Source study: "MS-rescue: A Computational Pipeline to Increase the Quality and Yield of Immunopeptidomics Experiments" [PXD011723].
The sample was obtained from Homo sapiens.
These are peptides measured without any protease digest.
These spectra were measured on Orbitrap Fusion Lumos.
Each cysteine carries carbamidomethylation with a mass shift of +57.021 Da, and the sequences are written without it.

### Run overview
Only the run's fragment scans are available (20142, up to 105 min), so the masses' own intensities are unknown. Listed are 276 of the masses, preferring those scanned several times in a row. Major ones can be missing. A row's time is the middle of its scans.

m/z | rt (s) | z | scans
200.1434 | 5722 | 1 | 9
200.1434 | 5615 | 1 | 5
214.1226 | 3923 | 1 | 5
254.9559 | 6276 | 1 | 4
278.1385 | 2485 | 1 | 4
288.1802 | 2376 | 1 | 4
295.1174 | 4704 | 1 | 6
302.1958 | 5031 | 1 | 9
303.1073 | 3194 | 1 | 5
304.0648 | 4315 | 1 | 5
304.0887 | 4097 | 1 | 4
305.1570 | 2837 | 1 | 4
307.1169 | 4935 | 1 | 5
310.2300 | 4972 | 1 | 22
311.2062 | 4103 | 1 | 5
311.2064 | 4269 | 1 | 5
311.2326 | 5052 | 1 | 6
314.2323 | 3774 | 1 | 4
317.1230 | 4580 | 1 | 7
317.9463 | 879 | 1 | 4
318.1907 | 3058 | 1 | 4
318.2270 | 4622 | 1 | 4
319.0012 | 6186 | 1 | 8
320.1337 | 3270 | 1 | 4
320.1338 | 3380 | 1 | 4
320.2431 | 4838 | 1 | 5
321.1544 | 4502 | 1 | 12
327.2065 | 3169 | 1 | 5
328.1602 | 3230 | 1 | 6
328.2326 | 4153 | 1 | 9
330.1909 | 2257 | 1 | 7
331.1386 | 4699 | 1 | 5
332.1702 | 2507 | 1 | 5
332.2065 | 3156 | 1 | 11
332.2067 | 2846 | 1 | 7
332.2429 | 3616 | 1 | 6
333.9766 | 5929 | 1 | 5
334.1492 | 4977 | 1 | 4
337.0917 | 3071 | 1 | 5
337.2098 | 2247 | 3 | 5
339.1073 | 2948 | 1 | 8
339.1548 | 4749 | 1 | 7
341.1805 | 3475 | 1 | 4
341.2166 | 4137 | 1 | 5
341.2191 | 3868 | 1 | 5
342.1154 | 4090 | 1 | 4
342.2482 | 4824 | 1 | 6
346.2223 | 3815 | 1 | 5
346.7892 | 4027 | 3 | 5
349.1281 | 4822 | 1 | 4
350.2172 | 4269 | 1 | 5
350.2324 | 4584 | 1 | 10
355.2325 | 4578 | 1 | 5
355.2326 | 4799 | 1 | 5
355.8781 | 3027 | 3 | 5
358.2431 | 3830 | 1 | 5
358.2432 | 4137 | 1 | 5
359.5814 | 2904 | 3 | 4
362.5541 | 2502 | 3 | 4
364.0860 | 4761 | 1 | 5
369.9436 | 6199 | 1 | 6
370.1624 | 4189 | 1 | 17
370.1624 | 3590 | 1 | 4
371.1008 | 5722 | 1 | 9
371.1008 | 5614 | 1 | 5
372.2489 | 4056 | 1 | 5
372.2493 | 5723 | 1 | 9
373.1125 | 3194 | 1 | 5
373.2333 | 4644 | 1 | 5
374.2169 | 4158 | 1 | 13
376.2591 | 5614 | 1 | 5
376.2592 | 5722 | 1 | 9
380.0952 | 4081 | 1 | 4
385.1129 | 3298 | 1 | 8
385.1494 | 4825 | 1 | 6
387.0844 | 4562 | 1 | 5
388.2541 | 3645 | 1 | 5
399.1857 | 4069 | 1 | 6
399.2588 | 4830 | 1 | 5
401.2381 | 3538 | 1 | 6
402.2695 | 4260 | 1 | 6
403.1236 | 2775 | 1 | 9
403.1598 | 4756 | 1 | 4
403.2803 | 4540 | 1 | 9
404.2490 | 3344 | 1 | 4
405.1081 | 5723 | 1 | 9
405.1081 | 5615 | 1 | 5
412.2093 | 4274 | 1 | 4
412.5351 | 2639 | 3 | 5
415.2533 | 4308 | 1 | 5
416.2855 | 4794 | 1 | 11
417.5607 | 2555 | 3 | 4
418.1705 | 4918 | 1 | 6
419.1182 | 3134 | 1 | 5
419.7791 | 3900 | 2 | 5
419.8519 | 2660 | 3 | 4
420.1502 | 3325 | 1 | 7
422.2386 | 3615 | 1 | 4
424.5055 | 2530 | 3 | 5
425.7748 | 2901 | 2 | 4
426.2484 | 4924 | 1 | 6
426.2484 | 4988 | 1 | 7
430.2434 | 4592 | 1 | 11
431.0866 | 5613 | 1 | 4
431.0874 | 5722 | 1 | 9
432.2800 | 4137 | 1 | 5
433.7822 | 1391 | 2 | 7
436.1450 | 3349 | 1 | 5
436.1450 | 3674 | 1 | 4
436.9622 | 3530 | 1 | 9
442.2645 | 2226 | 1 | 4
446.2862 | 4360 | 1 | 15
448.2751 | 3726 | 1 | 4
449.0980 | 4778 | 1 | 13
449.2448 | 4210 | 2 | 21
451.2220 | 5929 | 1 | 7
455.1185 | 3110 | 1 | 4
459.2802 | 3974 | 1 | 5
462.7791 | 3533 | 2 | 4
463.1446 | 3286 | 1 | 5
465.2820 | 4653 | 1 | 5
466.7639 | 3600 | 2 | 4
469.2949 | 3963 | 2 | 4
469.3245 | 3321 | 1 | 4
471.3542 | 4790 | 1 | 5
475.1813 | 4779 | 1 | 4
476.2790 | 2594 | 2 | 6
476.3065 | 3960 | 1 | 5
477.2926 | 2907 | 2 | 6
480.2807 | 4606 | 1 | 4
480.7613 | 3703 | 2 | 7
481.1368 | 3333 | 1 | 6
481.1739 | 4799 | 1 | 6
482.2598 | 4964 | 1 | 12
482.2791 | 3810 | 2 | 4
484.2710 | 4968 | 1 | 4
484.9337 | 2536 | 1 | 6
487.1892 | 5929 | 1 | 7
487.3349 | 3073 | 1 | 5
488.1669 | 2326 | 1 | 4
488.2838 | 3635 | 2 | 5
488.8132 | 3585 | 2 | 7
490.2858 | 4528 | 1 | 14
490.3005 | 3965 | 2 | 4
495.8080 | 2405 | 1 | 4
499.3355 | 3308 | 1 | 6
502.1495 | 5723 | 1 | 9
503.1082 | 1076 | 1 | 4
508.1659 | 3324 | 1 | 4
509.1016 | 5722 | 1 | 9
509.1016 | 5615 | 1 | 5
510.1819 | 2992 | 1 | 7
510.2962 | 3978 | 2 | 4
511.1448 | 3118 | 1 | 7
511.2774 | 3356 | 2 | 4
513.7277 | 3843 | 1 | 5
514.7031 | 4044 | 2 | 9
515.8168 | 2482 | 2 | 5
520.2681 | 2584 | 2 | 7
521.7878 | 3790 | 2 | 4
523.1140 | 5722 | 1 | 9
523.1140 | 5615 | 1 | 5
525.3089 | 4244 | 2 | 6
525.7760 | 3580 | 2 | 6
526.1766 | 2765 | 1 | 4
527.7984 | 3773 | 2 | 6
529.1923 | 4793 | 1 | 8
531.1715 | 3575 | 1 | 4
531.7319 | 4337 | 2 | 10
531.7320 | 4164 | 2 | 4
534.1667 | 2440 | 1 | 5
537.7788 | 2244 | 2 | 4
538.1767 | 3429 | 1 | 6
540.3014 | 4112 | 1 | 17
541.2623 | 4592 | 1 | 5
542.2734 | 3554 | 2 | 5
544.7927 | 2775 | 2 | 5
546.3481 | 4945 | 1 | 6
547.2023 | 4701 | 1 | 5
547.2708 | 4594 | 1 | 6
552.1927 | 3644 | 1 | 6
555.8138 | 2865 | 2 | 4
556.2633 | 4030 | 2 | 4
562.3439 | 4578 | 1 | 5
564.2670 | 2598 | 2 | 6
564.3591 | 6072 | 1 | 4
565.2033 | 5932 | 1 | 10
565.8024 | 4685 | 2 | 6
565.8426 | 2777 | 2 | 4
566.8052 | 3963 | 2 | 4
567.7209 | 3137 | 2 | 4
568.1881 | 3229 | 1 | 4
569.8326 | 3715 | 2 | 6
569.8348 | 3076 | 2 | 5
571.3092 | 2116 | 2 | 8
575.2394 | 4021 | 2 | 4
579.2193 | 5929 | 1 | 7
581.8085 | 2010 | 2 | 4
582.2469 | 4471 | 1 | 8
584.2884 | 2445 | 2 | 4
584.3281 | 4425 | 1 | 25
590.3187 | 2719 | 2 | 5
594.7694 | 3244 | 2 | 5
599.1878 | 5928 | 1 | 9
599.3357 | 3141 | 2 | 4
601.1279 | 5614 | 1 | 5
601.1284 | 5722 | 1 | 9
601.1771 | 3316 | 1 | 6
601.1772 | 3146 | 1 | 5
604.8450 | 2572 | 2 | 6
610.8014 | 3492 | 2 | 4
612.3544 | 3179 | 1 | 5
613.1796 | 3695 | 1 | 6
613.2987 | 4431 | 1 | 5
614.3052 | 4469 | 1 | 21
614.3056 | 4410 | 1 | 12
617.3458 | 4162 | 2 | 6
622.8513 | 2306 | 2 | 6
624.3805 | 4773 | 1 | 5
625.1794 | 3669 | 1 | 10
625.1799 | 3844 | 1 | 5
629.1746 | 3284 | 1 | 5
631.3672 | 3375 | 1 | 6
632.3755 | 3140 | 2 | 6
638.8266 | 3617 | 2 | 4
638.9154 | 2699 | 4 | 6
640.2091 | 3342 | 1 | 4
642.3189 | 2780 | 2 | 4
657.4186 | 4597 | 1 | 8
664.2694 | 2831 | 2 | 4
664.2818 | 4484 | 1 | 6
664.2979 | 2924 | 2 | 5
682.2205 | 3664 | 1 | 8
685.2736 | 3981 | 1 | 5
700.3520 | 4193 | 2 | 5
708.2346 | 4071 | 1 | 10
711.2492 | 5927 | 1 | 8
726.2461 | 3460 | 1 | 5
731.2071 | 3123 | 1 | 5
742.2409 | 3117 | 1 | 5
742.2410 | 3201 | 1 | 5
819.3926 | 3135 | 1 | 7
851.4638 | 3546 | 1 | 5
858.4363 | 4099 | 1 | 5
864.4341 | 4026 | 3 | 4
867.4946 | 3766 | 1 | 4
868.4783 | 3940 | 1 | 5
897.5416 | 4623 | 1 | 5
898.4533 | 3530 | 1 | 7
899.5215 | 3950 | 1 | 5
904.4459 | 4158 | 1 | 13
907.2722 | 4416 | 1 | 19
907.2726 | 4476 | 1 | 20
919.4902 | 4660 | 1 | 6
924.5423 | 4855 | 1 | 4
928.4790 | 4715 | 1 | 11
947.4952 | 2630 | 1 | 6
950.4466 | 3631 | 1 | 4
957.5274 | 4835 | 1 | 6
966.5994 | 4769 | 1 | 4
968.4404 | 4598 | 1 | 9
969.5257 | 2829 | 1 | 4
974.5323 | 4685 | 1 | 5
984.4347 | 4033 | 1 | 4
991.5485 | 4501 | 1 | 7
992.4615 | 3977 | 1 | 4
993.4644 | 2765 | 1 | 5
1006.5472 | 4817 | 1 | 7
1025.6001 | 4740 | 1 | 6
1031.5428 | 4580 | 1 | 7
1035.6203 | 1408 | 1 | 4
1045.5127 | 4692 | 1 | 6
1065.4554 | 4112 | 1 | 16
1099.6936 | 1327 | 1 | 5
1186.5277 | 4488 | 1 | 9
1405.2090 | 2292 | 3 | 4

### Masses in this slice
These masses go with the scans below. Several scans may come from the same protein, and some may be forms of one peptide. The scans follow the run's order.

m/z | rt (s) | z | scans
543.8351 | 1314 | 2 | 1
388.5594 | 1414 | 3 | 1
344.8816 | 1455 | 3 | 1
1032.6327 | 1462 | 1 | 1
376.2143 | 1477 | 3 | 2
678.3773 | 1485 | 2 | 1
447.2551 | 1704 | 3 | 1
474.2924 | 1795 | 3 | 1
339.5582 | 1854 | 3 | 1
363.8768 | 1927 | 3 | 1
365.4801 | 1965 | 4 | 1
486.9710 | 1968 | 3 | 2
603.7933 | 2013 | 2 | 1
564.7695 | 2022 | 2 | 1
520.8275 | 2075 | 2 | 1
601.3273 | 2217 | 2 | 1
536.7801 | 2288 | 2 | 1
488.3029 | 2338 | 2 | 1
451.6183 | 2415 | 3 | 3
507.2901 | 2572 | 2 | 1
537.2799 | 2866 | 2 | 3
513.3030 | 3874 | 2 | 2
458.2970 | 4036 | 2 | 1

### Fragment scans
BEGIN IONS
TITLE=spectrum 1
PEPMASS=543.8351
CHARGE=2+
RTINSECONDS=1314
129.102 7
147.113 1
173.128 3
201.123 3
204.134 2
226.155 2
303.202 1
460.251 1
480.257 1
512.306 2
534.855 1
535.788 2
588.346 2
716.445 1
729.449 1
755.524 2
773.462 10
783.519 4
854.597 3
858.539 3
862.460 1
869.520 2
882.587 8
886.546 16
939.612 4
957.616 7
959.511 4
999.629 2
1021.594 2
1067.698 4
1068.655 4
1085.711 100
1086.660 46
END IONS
Peak annotations: 129.102 y1-H2O; 147.113 y1; 173.128 a2; 201.123 b2; 460.251 y4; 588.346 y5; 716.445 y6; 773.462 y7; 869.520 y8-NH3; 886.546 y8; 999.629 y9; 1086.660 precursor
Leading candidate: SLIGKKGQQK - 0.99
Another precursor seems to contribute: RTKKVGIVGK, 2+, precursor 543.36. Ions: 204.134 y2; 303.202 y3; 783.519 b7; 882.587 b8; 939.612 b9

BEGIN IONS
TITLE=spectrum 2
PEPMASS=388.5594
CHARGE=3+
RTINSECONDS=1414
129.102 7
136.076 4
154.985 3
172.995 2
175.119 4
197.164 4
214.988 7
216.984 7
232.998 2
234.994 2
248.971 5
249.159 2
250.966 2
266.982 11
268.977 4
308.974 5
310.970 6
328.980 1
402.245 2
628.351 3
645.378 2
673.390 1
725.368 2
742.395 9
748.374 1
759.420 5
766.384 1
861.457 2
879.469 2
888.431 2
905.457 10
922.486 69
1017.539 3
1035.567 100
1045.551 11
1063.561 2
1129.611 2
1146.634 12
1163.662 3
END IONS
Peak annotations: 136.076 Imm-Y; 175.119 y1; 402.245 y3; 628.351 y5-NH3; 645.378 y5; 742.395 y6-NH3; 759.420 y6; 905.457 y7-NH3; 922.486 y7; 1035.567 y8; 1163.662 precursor
Leading candidate: KIYNSRVQR - 0.99

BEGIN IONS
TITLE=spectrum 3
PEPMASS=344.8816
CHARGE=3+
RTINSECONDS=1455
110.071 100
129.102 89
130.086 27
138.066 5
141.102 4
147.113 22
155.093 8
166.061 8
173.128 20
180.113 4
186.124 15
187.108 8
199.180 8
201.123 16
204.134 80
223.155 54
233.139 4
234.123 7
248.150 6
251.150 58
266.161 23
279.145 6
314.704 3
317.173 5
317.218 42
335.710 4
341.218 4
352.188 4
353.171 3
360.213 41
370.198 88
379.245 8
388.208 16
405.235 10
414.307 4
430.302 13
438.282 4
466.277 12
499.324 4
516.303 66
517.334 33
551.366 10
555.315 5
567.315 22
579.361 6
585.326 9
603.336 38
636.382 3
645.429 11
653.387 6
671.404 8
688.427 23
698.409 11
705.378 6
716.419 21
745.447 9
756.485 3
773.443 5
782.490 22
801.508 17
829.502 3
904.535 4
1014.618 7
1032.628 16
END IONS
Peak annotations: 110.071 Imm-H; 129.102 y1-H2O; 130.086 y1-NH3; 147.113 y1; 173.128 int SL-CO; 186.124 y2-H2O; 187.108 y2-NH3; 201.123 int SL; 204.134 y2; 223.155 a2; 233.139 b2-H2O; 251.150 b2; 266.161 int HK; 314.704 y6-NH3^2; 317.218 y3; 360.213 a3; 370.198 b3-H2O; 379.245 int IHK; 388.208 b3; 430.302 y4; 466.277 int IHKS; 499.324 y5-H2O; 516.303 b4; 517.334 y5; 585.326 b5-H2O; 603.336 b5; 645.429 y6; 688.427 a6; 698.409 b6-H2O; 716.419 b6; 782.490 y7; 801.508 a7; 829.502 b7; 1032.628 precursor
Leading candidate: HIHKSLIGK - 0.99

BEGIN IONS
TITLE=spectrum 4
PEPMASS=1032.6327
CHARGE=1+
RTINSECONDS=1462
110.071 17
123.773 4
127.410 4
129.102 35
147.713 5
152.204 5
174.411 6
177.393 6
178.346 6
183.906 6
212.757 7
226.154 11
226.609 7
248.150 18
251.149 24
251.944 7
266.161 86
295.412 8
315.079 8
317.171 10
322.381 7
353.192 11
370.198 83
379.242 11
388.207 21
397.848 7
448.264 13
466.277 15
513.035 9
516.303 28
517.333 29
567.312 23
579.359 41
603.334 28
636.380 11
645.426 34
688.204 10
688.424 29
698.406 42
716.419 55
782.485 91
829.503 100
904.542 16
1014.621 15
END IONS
Same neutral mass as scan 3, in a different charge state and at about the same time. The peaks in common include scan 3's b3, b4, b5, b6, b7, y5, y6 and y7.
Peak annotations: 110.071 Imm-H; 129.102 y1-H2O; 251.149 b2; 266.161 int HK; 353.192 int HKS; 379.242 int IHK; 388.207 b3; 466.277 int IHKS; 516.303 b4; 517.333 y5; 603.334 b5; 645.426 y6; 688.424 a6; 698.406 b6-H2O; 716.419 b6; 782.485 y7; 829.503 b7; 1014.621 precursor-H2O
Leading candidate: HIHKSLIGK - 0.99

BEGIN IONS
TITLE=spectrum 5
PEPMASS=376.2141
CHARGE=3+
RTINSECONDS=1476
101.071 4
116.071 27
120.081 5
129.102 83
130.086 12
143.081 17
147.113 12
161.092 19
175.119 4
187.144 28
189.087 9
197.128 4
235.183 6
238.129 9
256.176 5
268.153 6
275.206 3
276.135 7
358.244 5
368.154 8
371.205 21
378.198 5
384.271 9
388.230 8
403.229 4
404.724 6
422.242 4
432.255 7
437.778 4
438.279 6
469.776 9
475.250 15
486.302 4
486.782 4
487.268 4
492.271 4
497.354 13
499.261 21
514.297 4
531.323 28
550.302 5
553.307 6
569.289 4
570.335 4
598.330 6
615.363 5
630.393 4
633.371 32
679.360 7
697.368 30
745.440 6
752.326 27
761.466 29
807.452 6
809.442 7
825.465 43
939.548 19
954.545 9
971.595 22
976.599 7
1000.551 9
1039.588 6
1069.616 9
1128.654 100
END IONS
Peak annotations: 101.071 Imm-Q; 120.081 Imm-F; 129.102 y1-H2O; 130.086 y1-NH3; 147.113 y1; 161.092 a2; 189.087 b2; 275.206 y2; 358.244 y3-CH4SO; 404.724 y6-NH3^2; 422.242 y3; 437.778 y7-CH4SO^2; 469.776 y7^2; 486.302 y4-CH4SO; 550.302 y4; 633.371 y5-CH4SO; 697.368 y5; 761.466 y6-CH4SO; 825.465 y6; 1039.588 y8
Leading candidate: STIKFQM(ox)KK - 0.99

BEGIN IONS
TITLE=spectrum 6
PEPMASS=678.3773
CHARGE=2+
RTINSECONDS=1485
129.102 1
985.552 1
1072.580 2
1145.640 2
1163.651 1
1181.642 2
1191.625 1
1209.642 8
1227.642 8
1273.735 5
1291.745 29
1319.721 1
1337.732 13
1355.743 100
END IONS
Peak annotations: 129.102 y1-H2O; 985.552 b8; 1072.580 b9; 1145.640 b10-CH4SO; 1181.642 y10-H2O; 1191.625 b10-H2O; 1209.642 b10; 1355.743 precursor
Leading candidate: RTLM(ox)PEKLSHK - 0.90

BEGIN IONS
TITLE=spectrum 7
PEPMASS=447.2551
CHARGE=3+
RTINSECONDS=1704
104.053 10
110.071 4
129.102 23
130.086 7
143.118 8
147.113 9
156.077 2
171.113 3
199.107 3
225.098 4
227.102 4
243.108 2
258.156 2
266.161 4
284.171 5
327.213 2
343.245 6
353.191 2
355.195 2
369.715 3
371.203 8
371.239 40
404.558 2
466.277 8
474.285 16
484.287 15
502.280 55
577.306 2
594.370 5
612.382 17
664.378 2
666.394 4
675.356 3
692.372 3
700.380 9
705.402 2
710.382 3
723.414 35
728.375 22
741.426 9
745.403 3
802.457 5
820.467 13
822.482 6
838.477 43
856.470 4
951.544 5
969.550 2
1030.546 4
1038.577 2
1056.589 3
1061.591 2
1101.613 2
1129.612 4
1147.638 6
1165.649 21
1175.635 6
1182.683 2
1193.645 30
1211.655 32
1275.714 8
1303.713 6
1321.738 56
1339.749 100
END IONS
Compared with scan 6, this peptide measures about 16.00 Da lighter. Moved by the same mass: that scan's b8 to 969.550, b9 to 1056.589, b10 to 1193.645.
Peak annotations: 104.053 Imm-M; 110.071 Imm-H; 129.102 y1-H2O; 130.086 y1-NH3; 147.113 y1; 199.107 int PE-CO; 225.098 int SH; 227.102 int PE; 258.156 b2; 266.161 y2-H2O; 284.171 y2; 343.245 a3; 353.191 y3-H2O; 355.195 int PEK; 371.203 y3; 371.239 b3; 466.277 y4-H2O; 474.285 a4; 484.287 y4; 502.280 b4; 594.370 y5-H2O; 612.382 y5; 692.372 int PEKLSH; 700.380 a6; 723.414 y6-H2O; 728.375 b6; 741.426 y6; 820.467 y7-H2O; 838.477 y7; 856.470 b7; 951.544 b8-H2O; 969.550 b8; 1038.577 b9-H2O; 1056.589 b9; 1165.649 a10; 1175.635 b10-H2O; 1193.645 b10; 1339.749 precursor
Leading candidate: RTLMPEKLSHK - 0.99

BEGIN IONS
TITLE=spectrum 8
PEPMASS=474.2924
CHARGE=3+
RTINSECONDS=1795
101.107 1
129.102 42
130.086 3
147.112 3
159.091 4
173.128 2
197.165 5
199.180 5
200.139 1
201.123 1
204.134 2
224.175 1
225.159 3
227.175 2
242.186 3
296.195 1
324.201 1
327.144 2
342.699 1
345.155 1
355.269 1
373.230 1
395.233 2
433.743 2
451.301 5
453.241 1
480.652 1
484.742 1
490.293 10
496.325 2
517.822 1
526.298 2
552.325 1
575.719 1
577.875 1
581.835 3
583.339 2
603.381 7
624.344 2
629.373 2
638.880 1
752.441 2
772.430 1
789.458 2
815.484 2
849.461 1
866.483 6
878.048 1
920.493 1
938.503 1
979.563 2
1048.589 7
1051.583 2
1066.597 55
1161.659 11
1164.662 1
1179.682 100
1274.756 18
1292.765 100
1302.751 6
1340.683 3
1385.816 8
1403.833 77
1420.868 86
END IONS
Peak annotations: 101.107 a1; 129.102 y1-H2O; 130.086 y1-NH3; 147.112 y1; 173.128 int IS-CO; 199.180 int LI-CO; 201.123 int IS; 204.134 y2; 224.175 b2-H2O; 225.159 b2-NH3; 227.175 int LI; 242.186 b2; 355.269 b3; 433.743 y7^2; 581.835 y10-NH3^2; 624.344 y5; 629.373 b11-NH3^2; 752.441 y6; 849.461 y7-NH3; 866.483 y7; 979.563 y8; 1048.589 y9-H2O; 1066.597 y9; 1179.682 y10; 1274.756 b11; 1292.765 y11; 1420.868 precursor
Leading candidate: KLISINKRYTGK - 0.99

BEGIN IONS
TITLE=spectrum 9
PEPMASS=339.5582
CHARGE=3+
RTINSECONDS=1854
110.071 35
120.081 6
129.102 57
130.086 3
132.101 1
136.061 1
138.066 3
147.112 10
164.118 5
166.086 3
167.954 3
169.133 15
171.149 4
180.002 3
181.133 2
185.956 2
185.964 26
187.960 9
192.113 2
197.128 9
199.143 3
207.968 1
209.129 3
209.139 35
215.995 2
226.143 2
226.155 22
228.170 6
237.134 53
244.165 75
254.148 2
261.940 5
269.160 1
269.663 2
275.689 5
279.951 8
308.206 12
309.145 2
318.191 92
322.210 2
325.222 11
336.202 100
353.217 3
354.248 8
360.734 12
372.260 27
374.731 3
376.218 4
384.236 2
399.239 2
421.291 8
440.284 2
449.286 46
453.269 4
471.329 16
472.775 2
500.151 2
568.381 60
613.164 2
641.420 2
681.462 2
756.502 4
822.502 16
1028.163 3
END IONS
Peak annotations: 110.071 Imm-H; 129.102 y1-H2O; 130.086 y1-NH3; 147.112 y1; 169.133 int PV-CO; 171.149 int VV-CO; 197.128 int PV; 199.143 int VV; 209.139 a2; 226.155 y2-H2O; 228.170 int VK; 237.134 b2; 244.165 y2; 308.206 a3; 318.191 b3-H2O; 325.222 int PVK; 336.202 b3; 354.248 y3-H2O; 372.260 y3; 421.291 a4; 449.286 b4; 471.329 y4; 568.381 y5; 681.462 y6
Leading candidate: HVVLPVKPK - 0.99

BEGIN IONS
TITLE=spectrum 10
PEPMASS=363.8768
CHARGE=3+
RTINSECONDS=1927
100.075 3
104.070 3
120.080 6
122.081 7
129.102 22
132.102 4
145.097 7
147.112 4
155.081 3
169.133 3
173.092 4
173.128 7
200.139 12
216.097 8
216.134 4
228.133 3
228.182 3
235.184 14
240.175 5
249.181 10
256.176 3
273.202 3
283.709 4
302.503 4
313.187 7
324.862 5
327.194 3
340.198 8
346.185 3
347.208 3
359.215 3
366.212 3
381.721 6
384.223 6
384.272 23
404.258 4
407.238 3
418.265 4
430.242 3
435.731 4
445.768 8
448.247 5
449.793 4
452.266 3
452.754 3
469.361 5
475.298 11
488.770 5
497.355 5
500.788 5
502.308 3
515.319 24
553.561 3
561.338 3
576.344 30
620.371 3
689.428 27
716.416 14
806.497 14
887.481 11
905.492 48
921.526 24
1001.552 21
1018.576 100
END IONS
Peak annotations: 216.134 int SK; 302.503 y9^3; 340.198 y10^3; 418.265 y4; 435.731 b9-NH3^2; 500.788 b10^2; 887.481 b9; 905.492 y9; 1001.552 y10-NH3; 1018.576 y10
Leading candidate: AIESLSASKLA - 0.99

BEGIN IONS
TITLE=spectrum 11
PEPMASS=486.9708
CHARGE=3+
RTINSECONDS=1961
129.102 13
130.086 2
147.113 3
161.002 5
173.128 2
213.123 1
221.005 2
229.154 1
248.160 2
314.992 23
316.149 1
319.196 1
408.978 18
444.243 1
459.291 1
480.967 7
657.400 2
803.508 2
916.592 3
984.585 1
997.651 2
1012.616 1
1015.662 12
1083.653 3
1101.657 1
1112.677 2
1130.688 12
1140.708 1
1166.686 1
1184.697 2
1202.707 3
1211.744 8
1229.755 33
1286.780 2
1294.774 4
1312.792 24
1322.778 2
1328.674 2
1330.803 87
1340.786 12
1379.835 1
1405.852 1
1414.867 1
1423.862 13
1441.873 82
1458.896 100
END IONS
Peak annotations: 129.102 y1-H2O; 130.086 y1-NH3; 147.113 y1; 213.123 b2-NH3; 248.160 y2; 316.149 int TVD; 319.196 y3; 444.243 b4; 480.967 precursor-H2O^3; 803.508 y7; 916.592 y8; 997.651 y9-H2O; 1015.662 y9; 1112.677 y10-H2O; 1130.688 y10; 1140.708 b10; 1211.744 b11; 1229.755 y11; 1294.774 b12-H2O; 1312.792 b12; 1330.803 y12; 1458.896 precursor
Leading candidate: KTVDVLSRKLATK - 0.99

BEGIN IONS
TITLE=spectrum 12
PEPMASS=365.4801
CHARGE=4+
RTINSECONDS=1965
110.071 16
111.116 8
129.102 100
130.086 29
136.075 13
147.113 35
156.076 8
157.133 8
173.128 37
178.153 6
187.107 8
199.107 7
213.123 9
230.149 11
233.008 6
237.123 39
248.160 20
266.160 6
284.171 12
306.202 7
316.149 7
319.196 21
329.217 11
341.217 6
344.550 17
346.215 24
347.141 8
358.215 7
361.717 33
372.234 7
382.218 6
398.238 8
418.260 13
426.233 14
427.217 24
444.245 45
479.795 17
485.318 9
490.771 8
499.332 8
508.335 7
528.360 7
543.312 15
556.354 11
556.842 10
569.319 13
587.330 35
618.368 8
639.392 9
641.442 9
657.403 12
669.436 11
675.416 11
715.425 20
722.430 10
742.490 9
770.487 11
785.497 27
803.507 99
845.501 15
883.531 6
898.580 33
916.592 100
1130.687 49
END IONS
The same neutral mass as scan 11, at another charge and at about the same time. Shared peaks include that scan's b4, y1, y2, y3, y7, y8 and y10.
Peak annotations: 129.102 y1-H2O; 130.086 y1-NH3; 147.113 y1; 213.123 b2-NH3; 230.149 b2; 248.160 y2; 306.202 y8^3; 316.149 int TVD; 319.196 y3; 329.217 b3; 372.234 int SRK; 426.233 b4-H2O; 427.217 b4-NH3; 444.245 b4; 485.318 int LSRK; 499.332 y9-H2O^2; 508.335 y9^2; 543.312 b5; 556.842 y10-H2O^2; 785.497 y7-H2O; 803.507 y7; 898.580 y8-H2O; 916.592 y8; 1130.687 y10
Leading candidate: KTVDVLSRKLATK - 0.99

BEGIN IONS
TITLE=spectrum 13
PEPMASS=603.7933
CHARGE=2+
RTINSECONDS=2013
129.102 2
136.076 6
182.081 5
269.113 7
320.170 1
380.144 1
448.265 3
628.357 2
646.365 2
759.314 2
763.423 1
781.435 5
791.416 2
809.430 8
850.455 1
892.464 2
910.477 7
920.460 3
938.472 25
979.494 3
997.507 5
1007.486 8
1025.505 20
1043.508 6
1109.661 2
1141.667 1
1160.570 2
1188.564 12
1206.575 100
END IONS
Peak annotations: 136.076 Imm-Y; 182.081 y1; 269.113 y2; 320.170 b2; 380.144 y3-H2O; 448.265 b3; 628.357 b5-H2O; 646.365 b5; 759.314 y6; 781.435 a6; 791.416 b6-H2O; 809.430 b6; 910.477 a7; 920.460 b7-H2O; 938.472 b7; 997.507 a8; 1007.486 b8-H2O; 1025.505 b8; 1043.508 y8; 1206.575 precursor
Leading candidate: YRKPTYESY - 0.99

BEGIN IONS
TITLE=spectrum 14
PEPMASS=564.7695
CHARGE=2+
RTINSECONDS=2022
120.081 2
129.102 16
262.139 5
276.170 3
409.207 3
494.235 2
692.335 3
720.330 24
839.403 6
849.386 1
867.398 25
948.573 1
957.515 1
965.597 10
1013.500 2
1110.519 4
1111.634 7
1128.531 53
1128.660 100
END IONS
Peak annotations: 120.081 Imm-F; 262.139 y2; 409.207 y3; 494.235 b4; 692.335 a6; 720.330 b6; 839.403 a7; 849.386 b7-H2O; 867.398 b7; 1128.531 precursor
Leading candidate: SRYSPEFKD - 0.90

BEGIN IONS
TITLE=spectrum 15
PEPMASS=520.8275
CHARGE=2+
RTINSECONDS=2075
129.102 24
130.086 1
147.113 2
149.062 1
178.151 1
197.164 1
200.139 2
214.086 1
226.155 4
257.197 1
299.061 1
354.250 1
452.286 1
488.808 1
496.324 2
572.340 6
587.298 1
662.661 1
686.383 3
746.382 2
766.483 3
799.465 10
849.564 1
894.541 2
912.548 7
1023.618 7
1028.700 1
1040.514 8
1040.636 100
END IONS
Peak annotations: 129.102 y1-H2O; 130.086 y1-NH3; 147.113 y1; 226.155 b4-H2O^2; 452.286 b4-NH3; 572.340 y5; 686.383 y6; 766.483 b7; 799.465 y7; 894.541 b8; 912.548 y8
Leading candidate: KLLNPSLQK - 0.99

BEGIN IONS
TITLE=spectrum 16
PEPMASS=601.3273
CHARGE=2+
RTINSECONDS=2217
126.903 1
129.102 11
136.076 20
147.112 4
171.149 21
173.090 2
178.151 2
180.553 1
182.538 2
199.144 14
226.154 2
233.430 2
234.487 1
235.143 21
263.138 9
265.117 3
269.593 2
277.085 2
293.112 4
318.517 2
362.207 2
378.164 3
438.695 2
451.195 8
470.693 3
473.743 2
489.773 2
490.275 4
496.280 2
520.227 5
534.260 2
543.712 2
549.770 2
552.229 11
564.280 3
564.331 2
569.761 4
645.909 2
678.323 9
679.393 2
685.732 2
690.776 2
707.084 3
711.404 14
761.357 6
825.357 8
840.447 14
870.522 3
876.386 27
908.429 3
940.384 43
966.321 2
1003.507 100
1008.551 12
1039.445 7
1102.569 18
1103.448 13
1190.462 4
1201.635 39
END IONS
Peak annotations: 129.102 y1-H2O; 136.076 Imm-Y; 147.112 y1; 171.149 a2; 199.144 b2; 235.143 int VY-CO; 263.138 int VY; 265.117 int YE-CO; 293.112 int YE; 362.207 b3; 564.331 y5; 711.404 y6; 840.447 y7; 1003.507 y8; 1102.569 y9
Leading candidate: VVYEFSTTKK - 0.99

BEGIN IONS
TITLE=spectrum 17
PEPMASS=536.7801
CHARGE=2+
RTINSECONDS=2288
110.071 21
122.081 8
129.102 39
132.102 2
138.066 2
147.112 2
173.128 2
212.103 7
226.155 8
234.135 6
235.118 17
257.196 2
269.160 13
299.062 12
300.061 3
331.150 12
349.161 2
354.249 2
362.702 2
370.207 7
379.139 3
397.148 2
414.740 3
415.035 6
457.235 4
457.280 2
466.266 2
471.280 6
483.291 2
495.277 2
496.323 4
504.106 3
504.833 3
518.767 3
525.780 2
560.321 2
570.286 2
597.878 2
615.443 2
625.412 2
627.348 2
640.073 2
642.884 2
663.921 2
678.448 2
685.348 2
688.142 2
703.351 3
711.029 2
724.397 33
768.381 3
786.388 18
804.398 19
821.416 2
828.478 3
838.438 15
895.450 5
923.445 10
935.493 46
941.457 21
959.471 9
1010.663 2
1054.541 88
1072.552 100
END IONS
Peak annotations: 110.071 Imm-H; 132.102 y1; 212.103 int PN; 235.118 b2; 269.160 y2; 331.150 b3-H2O; 349.161 b3; 362.702 y7^2; 370.207 y3; 483.291 y4; 627.348 y6; 703.351 b7; 724.397 y7; 786.388 b8-H2O; 804.398 b8; 821.416 y8-NH3; 838.438 y8; 923.445 b9-H2O; 935.493 y9; 941.457 b9; 1072.552 precursor
Leading candidate: HPNPGSITHL - 0.99

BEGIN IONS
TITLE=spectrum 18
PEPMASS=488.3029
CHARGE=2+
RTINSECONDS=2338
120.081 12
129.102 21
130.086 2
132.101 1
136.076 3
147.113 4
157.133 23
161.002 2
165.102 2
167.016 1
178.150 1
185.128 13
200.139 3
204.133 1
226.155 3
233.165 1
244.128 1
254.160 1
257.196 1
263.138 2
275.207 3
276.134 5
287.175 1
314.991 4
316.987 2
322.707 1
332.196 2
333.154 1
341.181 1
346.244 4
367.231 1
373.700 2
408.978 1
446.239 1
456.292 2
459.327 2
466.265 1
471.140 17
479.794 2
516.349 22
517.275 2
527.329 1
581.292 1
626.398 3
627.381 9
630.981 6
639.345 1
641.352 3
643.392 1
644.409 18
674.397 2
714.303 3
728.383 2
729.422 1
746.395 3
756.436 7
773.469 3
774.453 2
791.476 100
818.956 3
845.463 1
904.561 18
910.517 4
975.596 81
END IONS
Peak annotations: 120.081 Imm-F; 129.102 y1-H2O; 130.086 y1-NH3; 147.113 y1; 157.133 a2; 185.128 b2; 200.139 int AK; 257.196 y2-H2O; 275.207 y2; 276.134 int FQ; 322.707 y6^2; 332.196 b3; 333.154 int FQG; 346.244 y3; 446.239 int LFQG; 459.327 y4; 479.794 precursor-NH3^2; 516.349 y5; 517.275 b5; 627.381 y6-NH3; 644.409 y6; 774.453 y7-NH3; 791.476 y7; 904.561 y8; 975.596 precursor
Leading candidate: ALFQGIAKK - 0.99

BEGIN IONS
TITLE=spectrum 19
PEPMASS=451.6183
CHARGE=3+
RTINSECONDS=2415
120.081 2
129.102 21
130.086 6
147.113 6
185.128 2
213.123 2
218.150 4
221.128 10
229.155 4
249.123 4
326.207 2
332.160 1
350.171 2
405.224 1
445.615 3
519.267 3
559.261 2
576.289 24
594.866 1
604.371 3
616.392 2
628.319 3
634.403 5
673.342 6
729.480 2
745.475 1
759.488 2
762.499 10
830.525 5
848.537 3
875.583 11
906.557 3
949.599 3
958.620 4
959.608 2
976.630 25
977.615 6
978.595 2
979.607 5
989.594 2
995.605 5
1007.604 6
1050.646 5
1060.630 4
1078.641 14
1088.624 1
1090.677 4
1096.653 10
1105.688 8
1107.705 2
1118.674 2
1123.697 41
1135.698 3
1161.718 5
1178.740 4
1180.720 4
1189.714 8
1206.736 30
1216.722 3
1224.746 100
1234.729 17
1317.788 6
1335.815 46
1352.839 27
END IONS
Peak annotations: 120.081 Imm-F; 129.102 y1-H2O; 130.086 y1-NH3; 147.113 y1; 185.128 int LA; 213.123 b2-NH3; 218.150 y2; 221.128 int TF-CO; 249.123 int TF; 332.160 int TFT-H2O; 350.171 int TFT; 445.615 precursor-H2O^3; 594.866 b10-H2O^2; 634.403 y5; 745.475 y6-NH3; 762.499 y6; 875.583 y7; 958.620 y8-H2O; 959.608 y8-NH3; 976.630 y8; 1105.688 y9-H2O; 1107.705 a9; 1118.674 b9-NH3; 1123.697 y9; 1135.698 b9; 1178.740 a10; 1189.714 b10-NH3; 1206.736 b10; 1224.746 y10; 1352.839 precursor
Leading candidate: KTFTIKRFLAK - 0.99

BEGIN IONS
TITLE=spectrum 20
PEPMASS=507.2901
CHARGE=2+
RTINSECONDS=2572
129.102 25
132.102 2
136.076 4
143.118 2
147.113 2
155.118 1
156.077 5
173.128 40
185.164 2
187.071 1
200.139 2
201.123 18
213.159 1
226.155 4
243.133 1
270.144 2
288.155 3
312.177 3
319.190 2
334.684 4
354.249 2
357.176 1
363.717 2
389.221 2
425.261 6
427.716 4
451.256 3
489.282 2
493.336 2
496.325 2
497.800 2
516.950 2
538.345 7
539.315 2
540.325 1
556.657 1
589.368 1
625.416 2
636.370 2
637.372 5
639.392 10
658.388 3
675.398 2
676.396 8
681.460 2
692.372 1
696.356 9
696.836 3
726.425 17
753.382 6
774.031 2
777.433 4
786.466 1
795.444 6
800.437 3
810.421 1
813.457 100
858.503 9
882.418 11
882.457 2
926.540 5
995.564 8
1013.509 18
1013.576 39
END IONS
Peak annotations: 156.077 y1; 173.128 a2; 201.123 b2; 270.144 b3-H2O; 288.155 b3; 312.177 y2; 357.176 b4-H2O; 363.717 y6^2; 425.261 y3; 538.345 y4; 639.392 y5; 726.425 y6; 795.444 y7-H2O; 813.457 y7; 858.503 b8; 926.540 y8; 1013.576 precursor
Leading candidate: SLSSTLLRH - 0.99

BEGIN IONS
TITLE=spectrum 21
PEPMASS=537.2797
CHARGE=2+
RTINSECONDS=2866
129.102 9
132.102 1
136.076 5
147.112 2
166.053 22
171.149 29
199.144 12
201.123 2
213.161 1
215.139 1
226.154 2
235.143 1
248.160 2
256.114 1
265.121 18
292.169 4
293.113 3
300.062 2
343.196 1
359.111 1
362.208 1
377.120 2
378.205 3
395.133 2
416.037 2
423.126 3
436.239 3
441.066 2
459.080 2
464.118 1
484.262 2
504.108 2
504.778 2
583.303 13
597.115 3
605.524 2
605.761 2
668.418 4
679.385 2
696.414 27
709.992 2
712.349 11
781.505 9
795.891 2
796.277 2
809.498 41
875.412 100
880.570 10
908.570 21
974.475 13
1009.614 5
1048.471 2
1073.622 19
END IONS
Against scan 16, this peptide measures about 128.10 Da lighter. Shared peaks include scan 16's b2, b3 and y1. Shifted by that mass: scan 16's y5 to 436.239 (y4 here), y6 to 583.303 (y5 here), y7 to 712.349 (y6 here), y8 to 875.412 (y7 here), y9 to 974.475 (y8 here).
Peak annotations: 129.102 y1-H2O; 136.076 Imm-Y; 147.112 y1; 171.149 a2; 199.144 b2; 248.160 y2; 293.113 int YE; 362.208 b3; 436.239 y4; 583.303 y5; 712.349 y6; 875.412 y7; 974.475 y8
Leading candidate: VVYEFSTTK - 0.99

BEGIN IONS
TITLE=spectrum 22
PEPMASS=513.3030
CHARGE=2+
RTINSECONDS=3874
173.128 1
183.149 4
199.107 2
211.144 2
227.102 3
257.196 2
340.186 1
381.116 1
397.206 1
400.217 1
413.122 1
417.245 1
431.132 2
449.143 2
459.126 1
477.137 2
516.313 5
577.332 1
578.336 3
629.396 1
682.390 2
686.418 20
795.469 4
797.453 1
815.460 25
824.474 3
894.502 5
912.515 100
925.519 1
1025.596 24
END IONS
Peak annotations: 183.149 a2; 199.107 int PE-CO; 211.144 b2; 227.102 int PE; 340.186 b3; 397.206 b4; 400.217 y3-NH3; 417.245 y3; 516.313 y4; 629.396 y5; 686.418 y6; 797.453 y7-H2O; 815.460 y7; 894.502 y8-H2O; 912.515 y8; 1025.596 precursor
Leading candidate: LPEGIVEIR - 0.99

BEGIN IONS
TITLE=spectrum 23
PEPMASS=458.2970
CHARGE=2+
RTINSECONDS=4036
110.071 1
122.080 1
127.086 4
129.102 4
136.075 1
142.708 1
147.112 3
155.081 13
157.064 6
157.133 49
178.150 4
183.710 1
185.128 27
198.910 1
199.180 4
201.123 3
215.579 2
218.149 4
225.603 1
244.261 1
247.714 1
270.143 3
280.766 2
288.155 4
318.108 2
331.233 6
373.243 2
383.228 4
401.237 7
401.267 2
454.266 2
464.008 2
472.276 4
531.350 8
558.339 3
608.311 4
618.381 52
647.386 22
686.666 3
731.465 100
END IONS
Peak annotations: 129.102 y1-H2O; 147.112 y1; 157.133 a2; 185.128 b2; 201.123 y2-NH3; 218.149 y2; 270.143 int LSS-H2O; 288.155 int LSS; 331.233 y3; 401.237 int LLSS; 454.266 b5-H2O; 472.276 b5; 531.350 y5; 618.381 y6; 731.465 y7
Leading candidate: ALLSSILAK - 0.99

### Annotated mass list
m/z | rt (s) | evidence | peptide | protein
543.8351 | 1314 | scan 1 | SLIGKKGQQK | H2AZ1 (or a close relative)
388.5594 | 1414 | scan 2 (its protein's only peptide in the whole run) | KIYNSRVQR | IER5 (rests on one peptide)
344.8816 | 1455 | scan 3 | HIHKSLIGK | H2AZ1 (or a close relative)
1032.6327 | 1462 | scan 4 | HIHKSLIGK | H2AZ1 (or a close relative)
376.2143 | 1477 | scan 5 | STIKFQM(ox)KK | RPL10A
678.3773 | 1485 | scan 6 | RTLM(ox)PEKLSHK | MRPS7
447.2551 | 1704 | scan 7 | RTLMPEKLSHK | MRPS7
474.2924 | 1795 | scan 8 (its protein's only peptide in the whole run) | KLISINKRYTGK | FOXRED2 (rests on one peptide)
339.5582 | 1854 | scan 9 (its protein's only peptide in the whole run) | HVVLPVKPK | CKAP2L (rests on one peptide)
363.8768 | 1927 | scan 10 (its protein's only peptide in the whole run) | AIESLSASKLA | DSTYK (rests on one peptide)
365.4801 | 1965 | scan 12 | KTVDVLSRKLATK | CDC7
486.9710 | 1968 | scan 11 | KTVDVLSRKLATK | CDC7
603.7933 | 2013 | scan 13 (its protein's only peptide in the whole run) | YRKPTYESY | ATP7A (rests on one peptide)
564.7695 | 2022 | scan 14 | SRYSPEFKD | MRPS7
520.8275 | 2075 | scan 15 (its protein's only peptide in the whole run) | KLLNPSLQK | XPO5 (rests on one peptide)
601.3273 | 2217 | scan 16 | VVYEFSTTKK | ICE1
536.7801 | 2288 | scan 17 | HPNPGSITHL | MED12
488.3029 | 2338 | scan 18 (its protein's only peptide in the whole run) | ALFQGIAKK | PPWD1 (rests on one peptide)
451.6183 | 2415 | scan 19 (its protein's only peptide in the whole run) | KTFTIKRFLAK | RPL39L (rests on one peptide)
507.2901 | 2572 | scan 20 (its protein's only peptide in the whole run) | SLSSTLLRH | ZNF48 (rests on one peptide)
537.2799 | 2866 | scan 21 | VVYEFSTTK | ICE1
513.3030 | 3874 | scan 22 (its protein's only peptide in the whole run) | LPEGIVEIR | SLIT3 (rests on one peptide)
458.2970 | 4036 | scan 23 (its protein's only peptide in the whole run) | ALLSSILAK | LAMTOR1 (rests on one peptide)

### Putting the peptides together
- Scans 1, 3 and 4: 2 peptides of Histone H2A.Z (H2AZ1, P0C0S5). These scans cover residues 113-126 of its 128 residues. Each could also come from a close relative.
- Scans 6, 7 and 14: 2 peptides of Small ribosomal subunit protein uS7m (MRPS7, Q9Y2R9). These scans cover residues 35-43 and 198-208 of its 242 residues.
- Scans 16 and 21: 2 peptides of Little elongation complex subunit 1 (ICE1, Q9Y2F5). These scans cover residues 1955-1964 of its 2266 residues.